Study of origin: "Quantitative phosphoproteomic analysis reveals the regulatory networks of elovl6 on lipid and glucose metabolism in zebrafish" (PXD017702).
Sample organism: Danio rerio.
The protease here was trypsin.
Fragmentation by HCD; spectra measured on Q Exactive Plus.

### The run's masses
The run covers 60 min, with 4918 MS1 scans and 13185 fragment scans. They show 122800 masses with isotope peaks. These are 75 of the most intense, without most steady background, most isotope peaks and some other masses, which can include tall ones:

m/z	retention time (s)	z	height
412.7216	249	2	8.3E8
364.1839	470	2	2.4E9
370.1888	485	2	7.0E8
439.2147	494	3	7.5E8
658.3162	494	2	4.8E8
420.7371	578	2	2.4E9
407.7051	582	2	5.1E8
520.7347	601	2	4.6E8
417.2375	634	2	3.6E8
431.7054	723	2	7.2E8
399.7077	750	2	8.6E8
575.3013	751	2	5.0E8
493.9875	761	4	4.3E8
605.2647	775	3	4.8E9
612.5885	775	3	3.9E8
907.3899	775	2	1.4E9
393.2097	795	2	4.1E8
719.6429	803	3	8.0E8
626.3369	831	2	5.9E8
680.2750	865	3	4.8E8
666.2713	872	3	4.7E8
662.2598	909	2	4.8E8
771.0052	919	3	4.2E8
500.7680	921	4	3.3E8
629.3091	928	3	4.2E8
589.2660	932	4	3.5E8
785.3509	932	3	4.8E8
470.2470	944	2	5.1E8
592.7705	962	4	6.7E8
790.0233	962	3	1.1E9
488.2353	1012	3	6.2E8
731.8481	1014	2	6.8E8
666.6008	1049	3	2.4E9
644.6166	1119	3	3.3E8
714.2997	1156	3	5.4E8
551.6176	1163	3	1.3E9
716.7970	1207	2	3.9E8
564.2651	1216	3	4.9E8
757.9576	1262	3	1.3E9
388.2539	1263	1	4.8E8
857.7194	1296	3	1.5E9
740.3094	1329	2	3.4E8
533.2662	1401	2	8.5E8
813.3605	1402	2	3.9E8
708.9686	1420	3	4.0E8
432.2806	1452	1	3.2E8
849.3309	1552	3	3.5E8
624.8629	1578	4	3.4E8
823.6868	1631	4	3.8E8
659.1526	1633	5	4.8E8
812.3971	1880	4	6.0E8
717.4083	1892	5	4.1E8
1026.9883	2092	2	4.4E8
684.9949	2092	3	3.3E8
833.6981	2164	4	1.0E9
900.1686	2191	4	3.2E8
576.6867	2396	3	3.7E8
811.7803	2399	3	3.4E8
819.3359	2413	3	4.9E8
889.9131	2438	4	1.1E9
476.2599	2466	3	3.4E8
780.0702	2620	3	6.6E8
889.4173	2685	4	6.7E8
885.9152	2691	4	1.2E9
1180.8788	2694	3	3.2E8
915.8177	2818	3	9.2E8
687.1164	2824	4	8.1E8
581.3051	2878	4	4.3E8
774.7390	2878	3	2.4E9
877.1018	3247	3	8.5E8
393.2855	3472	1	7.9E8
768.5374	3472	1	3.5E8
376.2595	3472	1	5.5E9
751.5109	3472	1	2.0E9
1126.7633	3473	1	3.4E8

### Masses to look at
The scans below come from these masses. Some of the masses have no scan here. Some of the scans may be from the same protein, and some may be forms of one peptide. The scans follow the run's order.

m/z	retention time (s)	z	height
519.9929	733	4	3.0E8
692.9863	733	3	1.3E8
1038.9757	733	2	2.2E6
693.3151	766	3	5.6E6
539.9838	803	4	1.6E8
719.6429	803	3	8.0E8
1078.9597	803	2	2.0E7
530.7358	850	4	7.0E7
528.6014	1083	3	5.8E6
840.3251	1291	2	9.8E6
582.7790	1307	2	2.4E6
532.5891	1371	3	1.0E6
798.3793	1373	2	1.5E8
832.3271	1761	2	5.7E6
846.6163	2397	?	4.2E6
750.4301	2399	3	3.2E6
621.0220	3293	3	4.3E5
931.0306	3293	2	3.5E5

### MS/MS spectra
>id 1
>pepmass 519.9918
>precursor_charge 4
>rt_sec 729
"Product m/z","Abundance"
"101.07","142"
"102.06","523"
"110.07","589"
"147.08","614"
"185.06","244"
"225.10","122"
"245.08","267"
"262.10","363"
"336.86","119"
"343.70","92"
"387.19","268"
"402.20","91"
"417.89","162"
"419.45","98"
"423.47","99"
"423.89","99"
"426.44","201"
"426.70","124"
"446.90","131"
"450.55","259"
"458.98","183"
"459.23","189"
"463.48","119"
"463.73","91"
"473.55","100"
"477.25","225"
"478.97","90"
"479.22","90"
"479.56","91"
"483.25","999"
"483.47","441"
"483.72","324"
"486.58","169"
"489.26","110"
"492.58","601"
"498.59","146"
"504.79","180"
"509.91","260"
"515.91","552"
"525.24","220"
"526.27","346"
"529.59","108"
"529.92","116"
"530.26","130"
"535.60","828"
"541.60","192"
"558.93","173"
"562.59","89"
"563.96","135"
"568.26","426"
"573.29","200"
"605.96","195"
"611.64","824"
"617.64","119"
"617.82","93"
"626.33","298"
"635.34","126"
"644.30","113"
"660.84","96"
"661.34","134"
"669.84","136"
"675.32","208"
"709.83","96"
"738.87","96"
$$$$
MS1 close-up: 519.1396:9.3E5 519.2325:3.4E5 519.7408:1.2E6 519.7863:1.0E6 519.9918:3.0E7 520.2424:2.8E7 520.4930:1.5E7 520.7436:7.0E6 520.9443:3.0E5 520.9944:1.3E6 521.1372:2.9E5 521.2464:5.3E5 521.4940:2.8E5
Best hit: (tmt)-HYRPRS(ph)QDSHELDQ
Assignment confidence: very high
Runners-up: nothing close
Protein: Tyrosine aminotransferase (tat, A0A8N1TQ92)
Peaks accounted for: 147.08 y1+, 262.10 y2+, 343.70 b3++, 675.32 b8++, 450.55 b8+++, 479.56 b9+++, 525.24 b10+++, 568.26 b11+++, 644.30 b13+++, 245.08 y2-NH3+, 504.79 b6-H3PO4++, 626.33 b8-H3PO4++, 669.84 b9-H3PO4++, 709.83 b9-H2O++, 101.07 Q immonium, 102.06 E immonium, 110.07 H immonium

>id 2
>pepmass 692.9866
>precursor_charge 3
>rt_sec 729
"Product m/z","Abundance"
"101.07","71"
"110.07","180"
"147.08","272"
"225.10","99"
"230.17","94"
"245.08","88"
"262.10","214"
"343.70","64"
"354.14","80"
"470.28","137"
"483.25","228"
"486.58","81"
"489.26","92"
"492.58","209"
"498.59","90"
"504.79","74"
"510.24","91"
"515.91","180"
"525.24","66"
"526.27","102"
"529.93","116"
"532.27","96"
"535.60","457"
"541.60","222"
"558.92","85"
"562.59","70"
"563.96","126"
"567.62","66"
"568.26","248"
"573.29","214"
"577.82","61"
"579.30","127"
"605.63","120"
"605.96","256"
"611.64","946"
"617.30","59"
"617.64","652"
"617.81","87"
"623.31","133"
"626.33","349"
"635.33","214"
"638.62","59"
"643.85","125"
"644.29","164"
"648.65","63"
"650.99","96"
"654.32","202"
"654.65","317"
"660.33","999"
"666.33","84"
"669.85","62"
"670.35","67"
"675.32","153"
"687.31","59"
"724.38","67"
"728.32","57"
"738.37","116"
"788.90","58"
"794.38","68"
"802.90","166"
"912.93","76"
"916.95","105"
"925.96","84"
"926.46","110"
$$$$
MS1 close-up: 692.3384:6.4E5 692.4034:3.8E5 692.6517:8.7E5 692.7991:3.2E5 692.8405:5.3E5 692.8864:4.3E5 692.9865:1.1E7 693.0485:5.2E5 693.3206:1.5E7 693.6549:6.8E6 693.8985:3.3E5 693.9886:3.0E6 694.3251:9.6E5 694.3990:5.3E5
Same neutral mass as scan 1, at another charge and at about the same time. Shared peaks include that scan's b3++, b8++, y1+ and y2+.
Best hit: (tmt)-HYRPRS(ph)QDSHELDQ
Assignment confidence: very high
Runners-up: nothing close
Protein: Tyrosine aminotransferase (tat, A0A8N1TQ92)
Peaks accounted for: 147.08 y1+, 262.10 y2+, 728.32 y6+, 343.70 b3++, 470.28 b5++, 675.32 b8++, 245.08 y2-NH3+, 504.79 b6-H3PO4++, 626.33 b8-H3PO4++, 669.85 b9-H3PO4++, 738.37 b10-H3PO4++, 802.90 b11-H3PO4++, 916.95 b13-H3PO4++, 660.33 prec-H3PO4+++, 687.31 prec-NH3+++, 354.14 internal-SHE, 101.07 Q immonium, 110.07 H immonium, 230.17 tag ion, 670.35 b9-H3PO4++ isotope

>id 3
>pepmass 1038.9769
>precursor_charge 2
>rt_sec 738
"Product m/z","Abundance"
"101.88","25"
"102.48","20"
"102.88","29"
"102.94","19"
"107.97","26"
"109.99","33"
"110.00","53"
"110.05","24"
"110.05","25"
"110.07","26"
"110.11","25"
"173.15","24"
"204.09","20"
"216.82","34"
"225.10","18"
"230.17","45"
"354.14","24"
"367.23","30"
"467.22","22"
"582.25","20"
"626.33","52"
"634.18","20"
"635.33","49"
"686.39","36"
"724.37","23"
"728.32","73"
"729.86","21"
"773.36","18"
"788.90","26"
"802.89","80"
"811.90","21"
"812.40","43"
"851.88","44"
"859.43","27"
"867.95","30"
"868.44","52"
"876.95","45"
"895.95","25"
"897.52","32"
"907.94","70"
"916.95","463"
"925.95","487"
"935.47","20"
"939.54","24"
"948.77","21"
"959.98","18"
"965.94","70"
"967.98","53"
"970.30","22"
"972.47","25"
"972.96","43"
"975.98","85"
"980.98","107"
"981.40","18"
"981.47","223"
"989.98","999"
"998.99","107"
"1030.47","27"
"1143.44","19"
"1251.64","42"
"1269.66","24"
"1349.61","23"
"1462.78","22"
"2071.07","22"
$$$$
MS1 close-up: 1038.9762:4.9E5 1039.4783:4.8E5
Best hit: (tmt)-HYRPRS(ph)QDSHELDQ
Assignment confidence: high
Runners-up: nothing close
Protein: Tyrosine aminotransferase (tat, A0A8N1TQ92)
Peaks accounted for: 728.32 y6+, 367.23 b1+, 686.39 b3+, 939.54 b5+, 1349.61 b8+, 851.88 b11++, 965.94 b13++, 1251.64 b8-H3PO4+, 626.33 b8-H3PO4++, 802.89 b11-H3PO4++, 859.43 b12-H3PO4++, 916.95 b13-H3PO4++, 989.98 prec-H3PO4++, 1030.47 prec-NH3++, 225.10 internal-SH, 354.14 internal-SHE, 467.22 internal-SHEL, 110.07 H immonium, 230.17 tag ion

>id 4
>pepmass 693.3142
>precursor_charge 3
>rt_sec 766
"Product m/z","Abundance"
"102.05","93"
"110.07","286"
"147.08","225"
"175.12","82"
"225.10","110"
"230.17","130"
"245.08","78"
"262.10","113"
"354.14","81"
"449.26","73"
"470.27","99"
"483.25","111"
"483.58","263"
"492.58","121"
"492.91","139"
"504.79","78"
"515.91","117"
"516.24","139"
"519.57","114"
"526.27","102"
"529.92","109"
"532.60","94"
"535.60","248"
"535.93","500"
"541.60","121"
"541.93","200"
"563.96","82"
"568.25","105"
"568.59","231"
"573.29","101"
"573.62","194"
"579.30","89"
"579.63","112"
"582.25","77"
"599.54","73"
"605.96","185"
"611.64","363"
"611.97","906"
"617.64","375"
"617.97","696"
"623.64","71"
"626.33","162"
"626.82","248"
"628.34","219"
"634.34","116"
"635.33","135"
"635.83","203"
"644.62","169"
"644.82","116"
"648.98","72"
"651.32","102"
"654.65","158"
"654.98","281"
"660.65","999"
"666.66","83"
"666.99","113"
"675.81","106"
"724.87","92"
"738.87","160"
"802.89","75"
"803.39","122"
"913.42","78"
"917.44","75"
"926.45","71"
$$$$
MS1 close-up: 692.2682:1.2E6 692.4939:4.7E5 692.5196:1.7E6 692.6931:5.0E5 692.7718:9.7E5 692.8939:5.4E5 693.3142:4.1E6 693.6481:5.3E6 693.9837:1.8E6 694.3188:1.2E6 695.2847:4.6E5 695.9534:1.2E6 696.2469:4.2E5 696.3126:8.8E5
Relative to scan 1, the neutral mass is about 0.98 Da heavier. Shared peaks include scan 1's y1+ and y2+. Shifted by that mass, divided by the ion's charge: scan 1's b8++ to 675.81.
Best hit: (tmt)-HYRPRS(ph)Q(deam)DSHELDQ
Assignment confidence: moderate
Runners-up: nothing close
Protein: Tyrosine aminotransferase (tat, A0A8N1TQ92), if the peptide is right
Peaks accounted for: 147.08 y1+, 262.10 y2+, 470.27 b5++, 675.81 b8++, 245.08 y2-NH3+, 504.79 b6-H3PO4++, 626.82 b8-H3PO4++, 738.87 b10-H3PO4++, 803.39 b11-H3PO4++, 917.44 b13-H3PO4++, 660.65 prec-H3PO4+++, 354.14 internal-SHE, 102.05 E immonium, 110.07 H immonium, 230.17 tag ion

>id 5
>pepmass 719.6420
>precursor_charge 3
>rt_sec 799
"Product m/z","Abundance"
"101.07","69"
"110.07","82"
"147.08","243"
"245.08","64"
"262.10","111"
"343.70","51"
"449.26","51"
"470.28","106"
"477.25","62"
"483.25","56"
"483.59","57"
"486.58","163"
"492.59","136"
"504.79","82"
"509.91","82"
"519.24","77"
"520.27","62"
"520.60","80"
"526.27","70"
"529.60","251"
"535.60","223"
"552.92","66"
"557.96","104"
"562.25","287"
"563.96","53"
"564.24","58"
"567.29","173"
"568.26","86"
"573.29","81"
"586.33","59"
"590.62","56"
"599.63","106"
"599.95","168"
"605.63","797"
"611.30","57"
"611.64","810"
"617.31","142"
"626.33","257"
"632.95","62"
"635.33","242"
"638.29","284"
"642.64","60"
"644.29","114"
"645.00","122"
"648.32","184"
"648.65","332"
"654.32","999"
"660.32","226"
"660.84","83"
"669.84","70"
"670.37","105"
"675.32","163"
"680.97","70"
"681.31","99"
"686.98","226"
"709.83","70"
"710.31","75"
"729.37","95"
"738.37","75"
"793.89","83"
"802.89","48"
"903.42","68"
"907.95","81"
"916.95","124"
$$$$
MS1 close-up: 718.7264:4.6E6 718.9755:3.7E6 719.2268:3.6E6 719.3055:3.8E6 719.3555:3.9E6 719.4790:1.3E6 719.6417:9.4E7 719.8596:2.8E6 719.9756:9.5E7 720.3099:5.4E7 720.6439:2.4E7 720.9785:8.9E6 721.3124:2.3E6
Relative to scan 1, the neutral mass is about 79.97 Da heavier. The peaks in common include scan 1's b3++, b8++, y1+ and y2+.
Best hit: (tmt)-HYRPRS(ph)QDS(ph)HELDQ
Assignment confidence: very high
Runners-up: nothing close
Protein: Tyrosine aminotransferase (tat, A0A8N1TQ92)
Peaks accounted for: 147.08 y1+, 262.10 y2+, 343.70 b3++, 470.28 b5++, 675.32 b8++, 245.08 y2-NH3+, 710.31 y6-H3PO4+, 504.79 b6-H3PO4++, 626.33 b8-H3PO4++, 709.83 b9-H3PO4++, 686.98 prec-H3PO4+++, 101.07 Q immonium, 110.07 H immonium

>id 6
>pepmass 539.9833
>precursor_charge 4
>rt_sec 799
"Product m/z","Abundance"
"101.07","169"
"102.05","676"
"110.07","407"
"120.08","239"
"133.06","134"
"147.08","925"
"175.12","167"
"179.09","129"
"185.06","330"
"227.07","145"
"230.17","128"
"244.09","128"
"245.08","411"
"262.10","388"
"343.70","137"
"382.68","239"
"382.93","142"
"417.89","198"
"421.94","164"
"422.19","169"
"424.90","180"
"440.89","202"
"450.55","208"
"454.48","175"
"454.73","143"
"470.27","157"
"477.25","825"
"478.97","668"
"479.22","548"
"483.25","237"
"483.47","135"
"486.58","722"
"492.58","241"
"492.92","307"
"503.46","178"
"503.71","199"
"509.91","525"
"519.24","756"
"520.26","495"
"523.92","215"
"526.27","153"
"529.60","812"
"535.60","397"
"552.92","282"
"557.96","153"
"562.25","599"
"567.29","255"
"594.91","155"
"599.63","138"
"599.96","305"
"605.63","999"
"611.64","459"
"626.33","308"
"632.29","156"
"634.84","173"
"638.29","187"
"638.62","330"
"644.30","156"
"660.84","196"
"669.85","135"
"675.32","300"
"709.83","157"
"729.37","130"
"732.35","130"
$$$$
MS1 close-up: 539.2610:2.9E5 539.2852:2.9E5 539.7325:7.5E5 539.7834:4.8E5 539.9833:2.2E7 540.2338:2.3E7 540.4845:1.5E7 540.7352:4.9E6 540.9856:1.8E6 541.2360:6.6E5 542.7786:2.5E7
Same neutral mass as scan 5, at another charge and at about the same time. Recurring here: scan 5's b3++, b5++, b8++, y1+ and y2+.
Best hit: (tmt)-HYRPRS(ph)QDS(ph)HELDQ
Assignment confidence: very high
Runners-up: nothing close
Protein: Tyrosine aminotransferase (tat, A0A8N1TQ92)
Peaks accounted for: 147.08 y1+, 262.10 y2+, 343.70 b3++, 470.27 b5++, 675.32 b8++, 450.55 b8+++, 594.91 b11+++, 244.09 y2-H2O+, 245.08 y2-NH3+, 626.33 b8-H3PO4++, 709.83 b9-H3PO4++, 101.07 Q immonium, 102.05 E immonium, 110.07 H immonium, 230.17 tag ion

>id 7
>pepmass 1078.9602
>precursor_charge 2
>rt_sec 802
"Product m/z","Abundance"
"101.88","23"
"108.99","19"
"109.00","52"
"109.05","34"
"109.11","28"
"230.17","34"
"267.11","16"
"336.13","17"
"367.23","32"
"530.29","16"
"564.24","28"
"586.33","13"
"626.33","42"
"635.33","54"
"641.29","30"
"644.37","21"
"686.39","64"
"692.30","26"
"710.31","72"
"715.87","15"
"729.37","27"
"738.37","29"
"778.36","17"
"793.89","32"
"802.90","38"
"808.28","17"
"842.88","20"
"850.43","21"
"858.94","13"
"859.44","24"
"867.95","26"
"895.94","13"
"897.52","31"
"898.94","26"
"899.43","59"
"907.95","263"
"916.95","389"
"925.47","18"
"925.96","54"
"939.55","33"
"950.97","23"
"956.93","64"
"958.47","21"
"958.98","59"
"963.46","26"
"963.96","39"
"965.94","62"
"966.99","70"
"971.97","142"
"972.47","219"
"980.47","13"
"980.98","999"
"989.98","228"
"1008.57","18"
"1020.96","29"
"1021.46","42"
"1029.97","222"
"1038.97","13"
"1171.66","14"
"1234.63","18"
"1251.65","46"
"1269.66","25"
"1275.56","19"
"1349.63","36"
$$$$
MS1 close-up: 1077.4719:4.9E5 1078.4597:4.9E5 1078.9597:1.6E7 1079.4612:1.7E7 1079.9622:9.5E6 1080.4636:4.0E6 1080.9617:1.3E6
Relative to scan 3, the neutral mass is about 79.97 Da heavier. The peaks in common include that scan's b1+, b3+, b5+ and b8+. Shifted by that mass: scan 3's y6+ to 808.28.
Best hit: (tmt)-HYRPRS(ph)QDS(ph)HELDQ
Assignment confidence: very high
Runners-up: nothing close
Protein: Tyrosine aminotransferase (tat, A0A8N1TQ92)
Peaks accounted for: 641.29 y5+, 808.28 y6+, 367.23 b1+, 530.29 b2+, 686.39 b3+, 939.55 b5+, 1349.63 b8+, 710.31 y6-H3PO4+, 1008.57 b6-H3PO4+, 1251.65 b8-H3PO4+, 626.33 b8-H3PO4++, 778.36 b10-H3PO4++, 842.88 b11-H3PO4++, 956.93 b13-H3PO4++, 1029.97 prec-H3PO4++, 230.17 tag ion

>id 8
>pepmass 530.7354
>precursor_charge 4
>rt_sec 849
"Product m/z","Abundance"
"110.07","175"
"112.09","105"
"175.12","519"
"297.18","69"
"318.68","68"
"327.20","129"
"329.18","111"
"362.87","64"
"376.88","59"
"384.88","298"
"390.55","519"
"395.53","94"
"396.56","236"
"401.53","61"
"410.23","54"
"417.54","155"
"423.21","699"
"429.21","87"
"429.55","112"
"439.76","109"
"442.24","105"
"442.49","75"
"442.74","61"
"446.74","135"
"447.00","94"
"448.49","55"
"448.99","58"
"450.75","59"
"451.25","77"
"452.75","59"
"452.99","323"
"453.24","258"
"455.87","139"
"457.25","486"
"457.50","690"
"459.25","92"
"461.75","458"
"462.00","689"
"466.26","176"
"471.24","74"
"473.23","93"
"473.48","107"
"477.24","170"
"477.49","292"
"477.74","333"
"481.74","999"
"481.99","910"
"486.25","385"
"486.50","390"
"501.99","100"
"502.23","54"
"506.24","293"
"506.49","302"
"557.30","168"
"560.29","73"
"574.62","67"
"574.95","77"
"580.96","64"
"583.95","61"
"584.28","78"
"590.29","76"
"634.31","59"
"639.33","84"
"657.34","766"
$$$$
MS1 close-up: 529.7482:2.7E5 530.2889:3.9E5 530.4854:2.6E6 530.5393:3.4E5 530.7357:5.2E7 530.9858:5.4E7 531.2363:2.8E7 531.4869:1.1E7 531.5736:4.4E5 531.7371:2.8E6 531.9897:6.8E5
Best hit: unidentified

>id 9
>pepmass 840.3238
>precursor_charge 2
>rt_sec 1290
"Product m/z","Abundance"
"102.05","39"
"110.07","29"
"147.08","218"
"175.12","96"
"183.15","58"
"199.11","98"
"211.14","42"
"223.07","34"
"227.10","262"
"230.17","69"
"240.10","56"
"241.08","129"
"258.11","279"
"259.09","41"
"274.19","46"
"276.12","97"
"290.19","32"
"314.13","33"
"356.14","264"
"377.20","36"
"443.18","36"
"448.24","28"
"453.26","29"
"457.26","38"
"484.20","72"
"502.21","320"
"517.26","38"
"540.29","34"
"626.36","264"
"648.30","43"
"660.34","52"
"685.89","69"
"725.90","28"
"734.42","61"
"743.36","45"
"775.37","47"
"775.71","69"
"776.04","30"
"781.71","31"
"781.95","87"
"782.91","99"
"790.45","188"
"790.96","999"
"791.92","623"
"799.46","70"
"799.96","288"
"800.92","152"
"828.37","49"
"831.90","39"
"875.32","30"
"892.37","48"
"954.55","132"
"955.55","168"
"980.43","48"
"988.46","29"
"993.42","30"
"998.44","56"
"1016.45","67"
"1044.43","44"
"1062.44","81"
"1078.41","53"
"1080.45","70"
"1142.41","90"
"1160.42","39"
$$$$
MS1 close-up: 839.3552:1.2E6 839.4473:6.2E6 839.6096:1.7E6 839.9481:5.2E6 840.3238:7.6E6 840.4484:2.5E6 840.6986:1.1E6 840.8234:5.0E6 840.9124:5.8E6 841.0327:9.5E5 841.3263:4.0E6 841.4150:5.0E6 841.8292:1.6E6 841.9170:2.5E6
Best hit: (tmt)-M(ox)AS(ph)MEDTSPEEQ
Assignment confidence: very high
Runners-up: nothing close
Protein: Exopolyphosphatase PRUNE1 (prune, E7F6P6)
Peaks accounted for: 147.08 y1+, 276.12 y2+, 502.21 y4+, 377.20 b1+, 448.24 b2+, 875.32 b5+, 258.11 y2-H2O+, 259.09 y2-NH3+, 484.20 y4-H2O+, 517.26 b3-H3PO4+, 648.30 b4-H3PO4+, 892.37 b6-H3PO4+, 993.42 b7-H3PO4+, 1080.45 b8-H3PO4+, 1160.42 b8-H2O+, 314.13 internal-SPE, 356.14 internal-PEE, 443.18 internal-SPEE, 102.05 E immonium, 230.17 tag ion

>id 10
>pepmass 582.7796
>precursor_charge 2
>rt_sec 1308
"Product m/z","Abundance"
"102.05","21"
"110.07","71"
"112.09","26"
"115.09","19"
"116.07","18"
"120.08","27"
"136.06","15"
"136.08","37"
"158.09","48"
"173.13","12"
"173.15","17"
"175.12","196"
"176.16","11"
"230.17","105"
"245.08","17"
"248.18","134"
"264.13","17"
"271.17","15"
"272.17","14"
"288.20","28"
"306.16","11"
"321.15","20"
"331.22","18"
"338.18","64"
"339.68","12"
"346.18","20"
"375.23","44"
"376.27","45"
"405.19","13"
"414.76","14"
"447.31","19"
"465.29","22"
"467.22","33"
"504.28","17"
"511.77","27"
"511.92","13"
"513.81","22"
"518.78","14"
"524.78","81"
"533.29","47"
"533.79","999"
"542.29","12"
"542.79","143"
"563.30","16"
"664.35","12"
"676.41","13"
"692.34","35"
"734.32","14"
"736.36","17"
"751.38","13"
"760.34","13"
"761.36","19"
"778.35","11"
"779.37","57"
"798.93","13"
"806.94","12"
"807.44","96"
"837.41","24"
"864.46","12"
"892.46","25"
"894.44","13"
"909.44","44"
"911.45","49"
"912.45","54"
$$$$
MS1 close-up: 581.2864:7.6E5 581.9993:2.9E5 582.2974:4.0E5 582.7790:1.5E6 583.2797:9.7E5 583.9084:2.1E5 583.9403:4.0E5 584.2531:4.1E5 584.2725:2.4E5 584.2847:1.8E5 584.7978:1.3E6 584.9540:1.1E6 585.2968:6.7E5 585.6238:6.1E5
Best hit: (tmt)-TYS(ph)ESLR
Assignment confidence: very high
Runners-up: nothing close
Protein: Zinc finger protein 507 (znf507, A0AB40E6M4)
Peaks accounted for: 175.12 y1+, 288.20 y2+, 375.23 y3+, 504.28 y4+, 331.22 b1+, 158.09 y1-NH3+, 271.17 y2-NH3+, 736.36 y6-H3PO4+, 563.30 b3-H3PO4+, 692.34 b4-H3PO4+, 779.37 b5-H3PO4+, 892.46 b6-H3PO4+, 533.79 prec-H3PO4++, 102.05 E immonium, 112.09 R-NH3 immonium, 136.08 Y immonium, 230.17 tag ion

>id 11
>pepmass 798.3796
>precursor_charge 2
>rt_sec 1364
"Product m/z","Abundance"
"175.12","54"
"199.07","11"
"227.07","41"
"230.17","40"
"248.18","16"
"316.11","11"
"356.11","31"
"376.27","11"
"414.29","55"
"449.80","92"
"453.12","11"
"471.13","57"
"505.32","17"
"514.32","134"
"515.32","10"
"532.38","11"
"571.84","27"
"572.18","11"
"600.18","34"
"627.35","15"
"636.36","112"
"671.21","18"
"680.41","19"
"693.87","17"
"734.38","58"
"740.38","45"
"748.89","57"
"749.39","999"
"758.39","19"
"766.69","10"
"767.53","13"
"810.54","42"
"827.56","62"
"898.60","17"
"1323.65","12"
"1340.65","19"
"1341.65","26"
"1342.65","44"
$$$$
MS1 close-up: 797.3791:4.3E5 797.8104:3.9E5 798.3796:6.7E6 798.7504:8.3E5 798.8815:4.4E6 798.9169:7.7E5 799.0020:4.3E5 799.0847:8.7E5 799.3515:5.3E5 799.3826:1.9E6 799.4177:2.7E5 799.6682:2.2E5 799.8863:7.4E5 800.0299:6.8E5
Best hit: (ac)-S(ph)DEDEAPVVK(tmt)R
Assignment confidence: very high
Runners-up: nothing close
Protein: U4/U6 small nuclear ribonucleoprotein Prp4 (prpf4, Q6PH45)
Peaks accounted for: 175.12 y1+, 532.38 y2+, 827.56 y5+, 414.29 y5++, 898.60 y6+, 449.80 y6++, 514.32 y7++, 571.84 y8++, 636.36 y9++, 693.87 y10++, 810.54 y5-NH3+, 505.32 y7-H2O++, 627.35 y9-H2O++, 227.07 b2-H3PO4+, 356.11 b3-H3PO4+, 471.13 b4-H3PO4+, 600.18 b5-H3PO4+, 671.21 b6-H3PO4+, 1323.65 b10-H3PO4+, 749.39 prec-H3PO4++, 316.11 internal-DEA, 230.17 tag ion

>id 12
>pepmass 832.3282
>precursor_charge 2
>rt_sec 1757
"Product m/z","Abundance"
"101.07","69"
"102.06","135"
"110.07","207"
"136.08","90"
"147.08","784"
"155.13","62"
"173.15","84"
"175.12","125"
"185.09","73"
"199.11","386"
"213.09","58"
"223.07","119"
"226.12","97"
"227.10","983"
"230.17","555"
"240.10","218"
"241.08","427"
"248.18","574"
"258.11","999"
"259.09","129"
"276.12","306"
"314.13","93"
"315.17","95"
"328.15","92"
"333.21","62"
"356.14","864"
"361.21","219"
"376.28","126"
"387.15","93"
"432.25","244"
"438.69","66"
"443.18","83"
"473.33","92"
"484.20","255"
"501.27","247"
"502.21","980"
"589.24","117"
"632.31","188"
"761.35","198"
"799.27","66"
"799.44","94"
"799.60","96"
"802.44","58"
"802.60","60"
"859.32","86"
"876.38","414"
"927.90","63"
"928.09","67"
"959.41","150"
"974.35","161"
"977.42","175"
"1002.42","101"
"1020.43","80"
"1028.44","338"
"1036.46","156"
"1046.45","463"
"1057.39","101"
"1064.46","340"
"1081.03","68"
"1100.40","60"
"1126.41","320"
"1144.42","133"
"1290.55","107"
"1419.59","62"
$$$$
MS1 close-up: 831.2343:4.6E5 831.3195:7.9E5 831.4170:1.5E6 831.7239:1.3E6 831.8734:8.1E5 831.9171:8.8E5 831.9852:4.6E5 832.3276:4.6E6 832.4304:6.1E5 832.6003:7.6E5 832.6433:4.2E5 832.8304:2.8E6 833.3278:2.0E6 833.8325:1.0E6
Compared with scan 9, this peptide measures about 15.99 Da lighter. The peaks in common include that scan's y1+, y2+ and y4+. Moved by the same mass: that scan's b1+ to 361.21, b2+ to 432.25, b5+ to 859.32.
Best hit: (tmt)-MAS(ph)MEDTSPEEQ
Assignment confidence: very high
Runners-up: nothing close
Protein: Exopolyphosphatase PRUNE1 (prune, E7F6P6)
Peaks accounted for: 147.08 y1+, 276.12 y2+, 502.21 y4+, 589.24 y5+, 361.21 b1+, 432.25 b2+, 859.32 b5+, 974.35 b6+, 258.11 y2-H2O+, 259.09 y2-NH3+, 387.15 y3-H2O+, 484.20 y4-H2O+, 501.27 b3-H3PO4+, 632.31 b4-H3PO4+, 761.35 b5-H3PO4+, 876.38 b6-H3PO4+, 977.42 b7-H3PO4+, 1057.39 b7-H2O+, 1064.46 b8-H3PO4+, 1144.42 b8-H2O+, 1290.55 b10-H3PO4+, 1419.59 b11-H3PO4+, 333.21 a1+, 185.09 internal-SP, 199.11 internal-PE-CO, 227.10 internal-PE, 314.13 internal-SPE, 356.14 internal-PEE, 443.18 internal-SPEE, 101.07 Q immonium, 102.06 E immonium, 230.17 tag ion

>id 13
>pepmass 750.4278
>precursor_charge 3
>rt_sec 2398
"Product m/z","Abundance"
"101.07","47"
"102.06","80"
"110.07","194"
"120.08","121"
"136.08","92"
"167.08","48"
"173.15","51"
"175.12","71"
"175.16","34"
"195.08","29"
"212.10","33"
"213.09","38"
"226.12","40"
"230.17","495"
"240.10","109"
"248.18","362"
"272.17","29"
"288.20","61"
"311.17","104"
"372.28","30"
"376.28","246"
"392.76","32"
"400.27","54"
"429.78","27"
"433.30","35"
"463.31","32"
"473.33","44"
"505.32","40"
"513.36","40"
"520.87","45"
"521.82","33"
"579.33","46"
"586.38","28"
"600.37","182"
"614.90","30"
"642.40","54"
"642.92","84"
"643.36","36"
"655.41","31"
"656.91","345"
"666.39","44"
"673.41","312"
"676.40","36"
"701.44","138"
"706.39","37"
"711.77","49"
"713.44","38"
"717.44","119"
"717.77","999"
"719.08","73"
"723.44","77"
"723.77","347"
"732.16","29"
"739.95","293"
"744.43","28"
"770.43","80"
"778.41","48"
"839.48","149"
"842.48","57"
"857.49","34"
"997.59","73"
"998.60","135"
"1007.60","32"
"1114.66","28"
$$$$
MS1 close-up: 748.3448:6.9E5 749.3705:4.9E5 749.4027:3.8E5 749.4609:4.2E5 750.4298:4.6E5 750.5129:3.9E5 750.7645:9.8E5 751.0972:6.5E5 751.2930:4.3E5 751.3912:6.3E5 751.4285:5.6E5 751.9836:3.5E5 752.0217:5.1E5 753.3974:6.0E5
Best hit: (tmt)-GLLEAEK(tmt)LPS(ph)PAEK(tmt)
Assignment confidence: very high
Runners-up: nothing close
Protein: Vesicle transport protein USE1 (use1, Q7ZTY7)
Peaks accounted for: 376.28 y1+, 505.32 y2+, 673.41 y4+, 400.27 b2+, 513.36 b3+, 642.40 b4+, 713.44 b5+, 842.48 b6+, 600.37 b7++, 656.91 b8++, 839.48 y6-H3PO4+, 655.41 y8-H3PO4++, 739.95 b10-H3PO4++, 372.28 a2+, 717.77 prec-H3PO4+++, 744.43 prec-H2O+++, 102.06 E immonium, 230.17 tag ion

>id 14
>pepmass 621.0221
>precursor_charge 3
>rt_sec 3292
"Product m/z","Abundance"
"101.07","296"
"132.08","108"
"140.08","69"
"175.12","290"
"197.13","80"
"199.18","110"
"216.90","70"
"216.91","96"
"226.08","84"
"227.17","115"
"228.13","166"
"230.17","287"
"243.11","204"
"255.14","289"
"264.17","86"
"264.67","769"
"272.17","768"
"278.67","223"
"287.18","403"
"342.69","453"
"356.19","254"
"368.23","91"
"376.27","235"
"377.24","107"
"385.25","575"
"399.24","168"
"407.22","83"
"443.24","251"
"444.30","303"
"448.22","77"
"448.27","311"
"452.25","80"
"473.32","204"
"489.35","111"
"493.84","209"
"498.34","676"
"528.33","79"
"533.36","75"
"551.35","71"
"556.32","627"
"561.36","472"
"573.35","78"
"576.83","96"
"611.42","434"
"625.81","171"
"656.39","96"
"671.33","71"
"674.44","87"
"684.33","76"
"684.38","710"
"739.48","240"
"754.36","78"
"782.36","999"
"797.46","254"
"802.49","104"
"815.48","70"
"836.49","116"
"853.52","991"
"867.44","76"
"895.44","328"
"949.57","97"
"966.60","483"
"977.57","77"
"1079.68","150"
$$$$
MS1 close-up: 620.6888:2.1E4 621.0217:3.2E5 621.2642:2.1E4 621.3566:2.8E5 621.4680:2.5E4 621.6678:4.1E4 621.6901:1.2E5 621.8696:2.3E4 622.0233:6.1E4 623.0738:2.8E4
Best hit: (tmt)-SGS(ph)LQILNQLLLPR
Assignment confidence: moderate
Runners-up: (tmt)-S(ph)GSLQILNQLLLPR, very low
Protein: Methylthioribose-1-phosphate isomerase (mri1, A9JRE2)
Peaks accounted for under the best match: 175.12 y1+, 272.17 y2+, 385.25 y3+, 498.34 y4+, 611.42 y5+, 739.48 y6+, 853.52 y7+, 966.60 y8+, 1079.68 y9+, 782.36 b5+, 895.44 b6+, 255.14 y2-NH3+, 368.23 y3-NH3+, 836.49 y7-NH3+, 949.57 y8-NH3+, 443.24 b3-H3PO4+, 556.32 b4-H3PO4+, 684.38 b5-H3PO4+, 797.46 b6-H3PO4+, 754.36 a5+, 867.44 a6+, 199.18 internal-IL-CO, 227.17 internal-IL, 228.13 internal-LN, 243.11 internal-NQ, 356.19 internal-LNQ, 101.07 Q immonium, 230.17 tag ion

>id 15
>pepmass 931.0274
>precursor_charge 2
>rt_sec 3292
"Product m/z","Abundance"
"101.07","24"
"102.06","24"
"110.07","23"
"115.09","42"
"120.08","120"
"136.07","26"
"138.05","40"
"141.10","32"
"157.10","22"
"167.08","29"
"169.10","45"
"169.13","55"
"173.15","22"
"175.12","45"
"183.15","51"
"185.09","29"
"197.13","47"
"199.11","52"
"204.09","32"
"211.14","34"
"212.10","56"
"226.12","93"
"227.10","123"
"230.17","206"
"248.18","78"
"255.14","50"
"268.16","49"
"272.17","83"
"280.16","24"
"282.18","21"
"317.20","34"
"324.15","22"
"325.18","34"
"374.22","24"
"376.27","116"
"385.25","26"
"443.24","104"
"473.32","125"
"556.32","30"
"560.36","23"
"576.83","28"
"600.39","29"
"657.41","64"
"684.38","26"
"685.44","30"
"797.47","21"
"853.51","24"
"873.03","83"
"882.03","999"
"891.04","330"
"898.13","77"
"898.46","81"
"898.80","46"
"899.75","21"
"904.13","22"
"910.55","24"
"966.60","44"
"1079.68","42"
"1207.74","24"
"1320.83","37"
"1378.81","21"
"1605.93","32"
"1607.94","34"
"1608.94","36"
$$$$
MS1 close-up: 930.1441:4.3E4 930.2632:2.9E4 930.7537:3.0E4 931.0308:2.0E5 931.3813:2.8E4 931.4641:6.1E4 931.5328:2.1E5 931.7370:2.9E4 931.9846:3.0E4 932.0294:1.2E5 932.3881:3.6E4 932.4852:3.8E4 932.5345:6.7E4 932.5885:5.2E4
Best hit: (tmt)-SGS(ph)LQILNQLLLPR
Assignment confidence: very high
Runners-up: nothing close
Protein: Methylthioribose-1-phosphate isomerase (mri1, A9JRE2)
Peaks accounted for: 175.12 y1+, 272.17 y2+, 385.25 y3+, 853.51 y7+, 966.60 y8+, 1079.68 y9+, 1207.74 y10+, 1320.83 y11+, 317.20 b1+, 374.22 b2+, 255.14 y2-NH3+, 443.24 b3-H3PO4+, 556.32 b4-H3PO4+, 684.38 b5-H3PO4+, 797.47 b6-H3PO4+, 910.55 b7-H3PO4+, 1378.81 b11-H3PO4+, 882.03 prec-H3PO4++, 101.07 Q immonium, 230.17 tag ion

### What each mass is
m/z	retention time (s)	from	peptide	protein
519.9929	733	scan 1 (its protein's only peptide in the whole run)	(tmt)-HYRPRS(ph)QDSHELDQ	tat (rests on one peptide)
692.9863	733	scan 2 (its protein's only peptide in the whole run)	(tmt)-HYRPRS(ph)QDSHELDQ	tat (rests on one peptide)
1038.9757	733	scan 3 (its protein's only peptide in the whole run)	(tmt)-HYRPRS(ph)QDSHELDQ	tat (rests on one peptide)
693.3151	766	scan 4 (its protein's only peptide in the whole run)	(tmt)-HYRPRS(ph)Q(deam)DSHELDQ (uncertain)	tat, if the peptide is right (rests on one peptide)
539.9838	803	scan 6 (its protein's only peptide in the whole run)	(tmt)-HYRPRS(ph)QDS(ph)HELDQ	tat (rests on one peptide)
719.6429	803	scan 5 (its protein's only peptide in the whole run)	(tmt)-HYRPRS(ph)QDS(ph)HELDQ	tat (rests on one peptide)
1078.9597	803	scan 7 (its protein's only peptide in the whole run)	(tmt)-HYRPRS(ph)QDS(ph)HELDQ	tat (rests on one peptide)
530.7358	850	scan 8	unknown	-
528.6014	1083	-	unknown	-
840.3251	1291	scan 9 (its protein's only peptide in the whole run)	(tmt)-M(ox)AS(ph)MEDTSPEEQ	prune (rests on one peptide)
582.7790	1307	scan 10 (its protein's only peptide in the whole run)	(tmt)-TYS(ph)ESLR	znf507 (rests on one peptide)
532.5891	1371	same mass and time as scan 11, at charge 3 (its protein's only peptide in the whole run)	(ac)-S(ph)DEDEAPVVK(tmt)R	prpf4 (rests on one peptide)
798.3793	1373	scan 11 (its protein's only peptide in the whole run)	(ac)-S(ph)DEDEAPVVK(tmt)R	prpf4 (rests on one peptide)
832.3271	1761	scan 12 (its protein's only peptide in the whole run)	(tmt)-MAS(ph)MEDTSPEEQ	prune (rests on one peptide)
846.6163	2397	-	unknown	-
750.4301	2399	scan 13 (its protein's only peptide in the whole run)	(tmt)-GLLEAEK(tmt)LPS(ph)PAEK(tmt)	use1 (rests on one peptide)
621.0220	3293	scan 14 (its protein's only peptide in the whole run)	(tmt)-SGS(ph)LQILNQLLLPR (site uncertain)	mri1 (rests on one peptide)
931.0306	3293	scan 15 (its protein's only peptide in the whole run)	(tmt)-SGS(ph)LQILNQLLLPR	mri1 (rests on one peptide)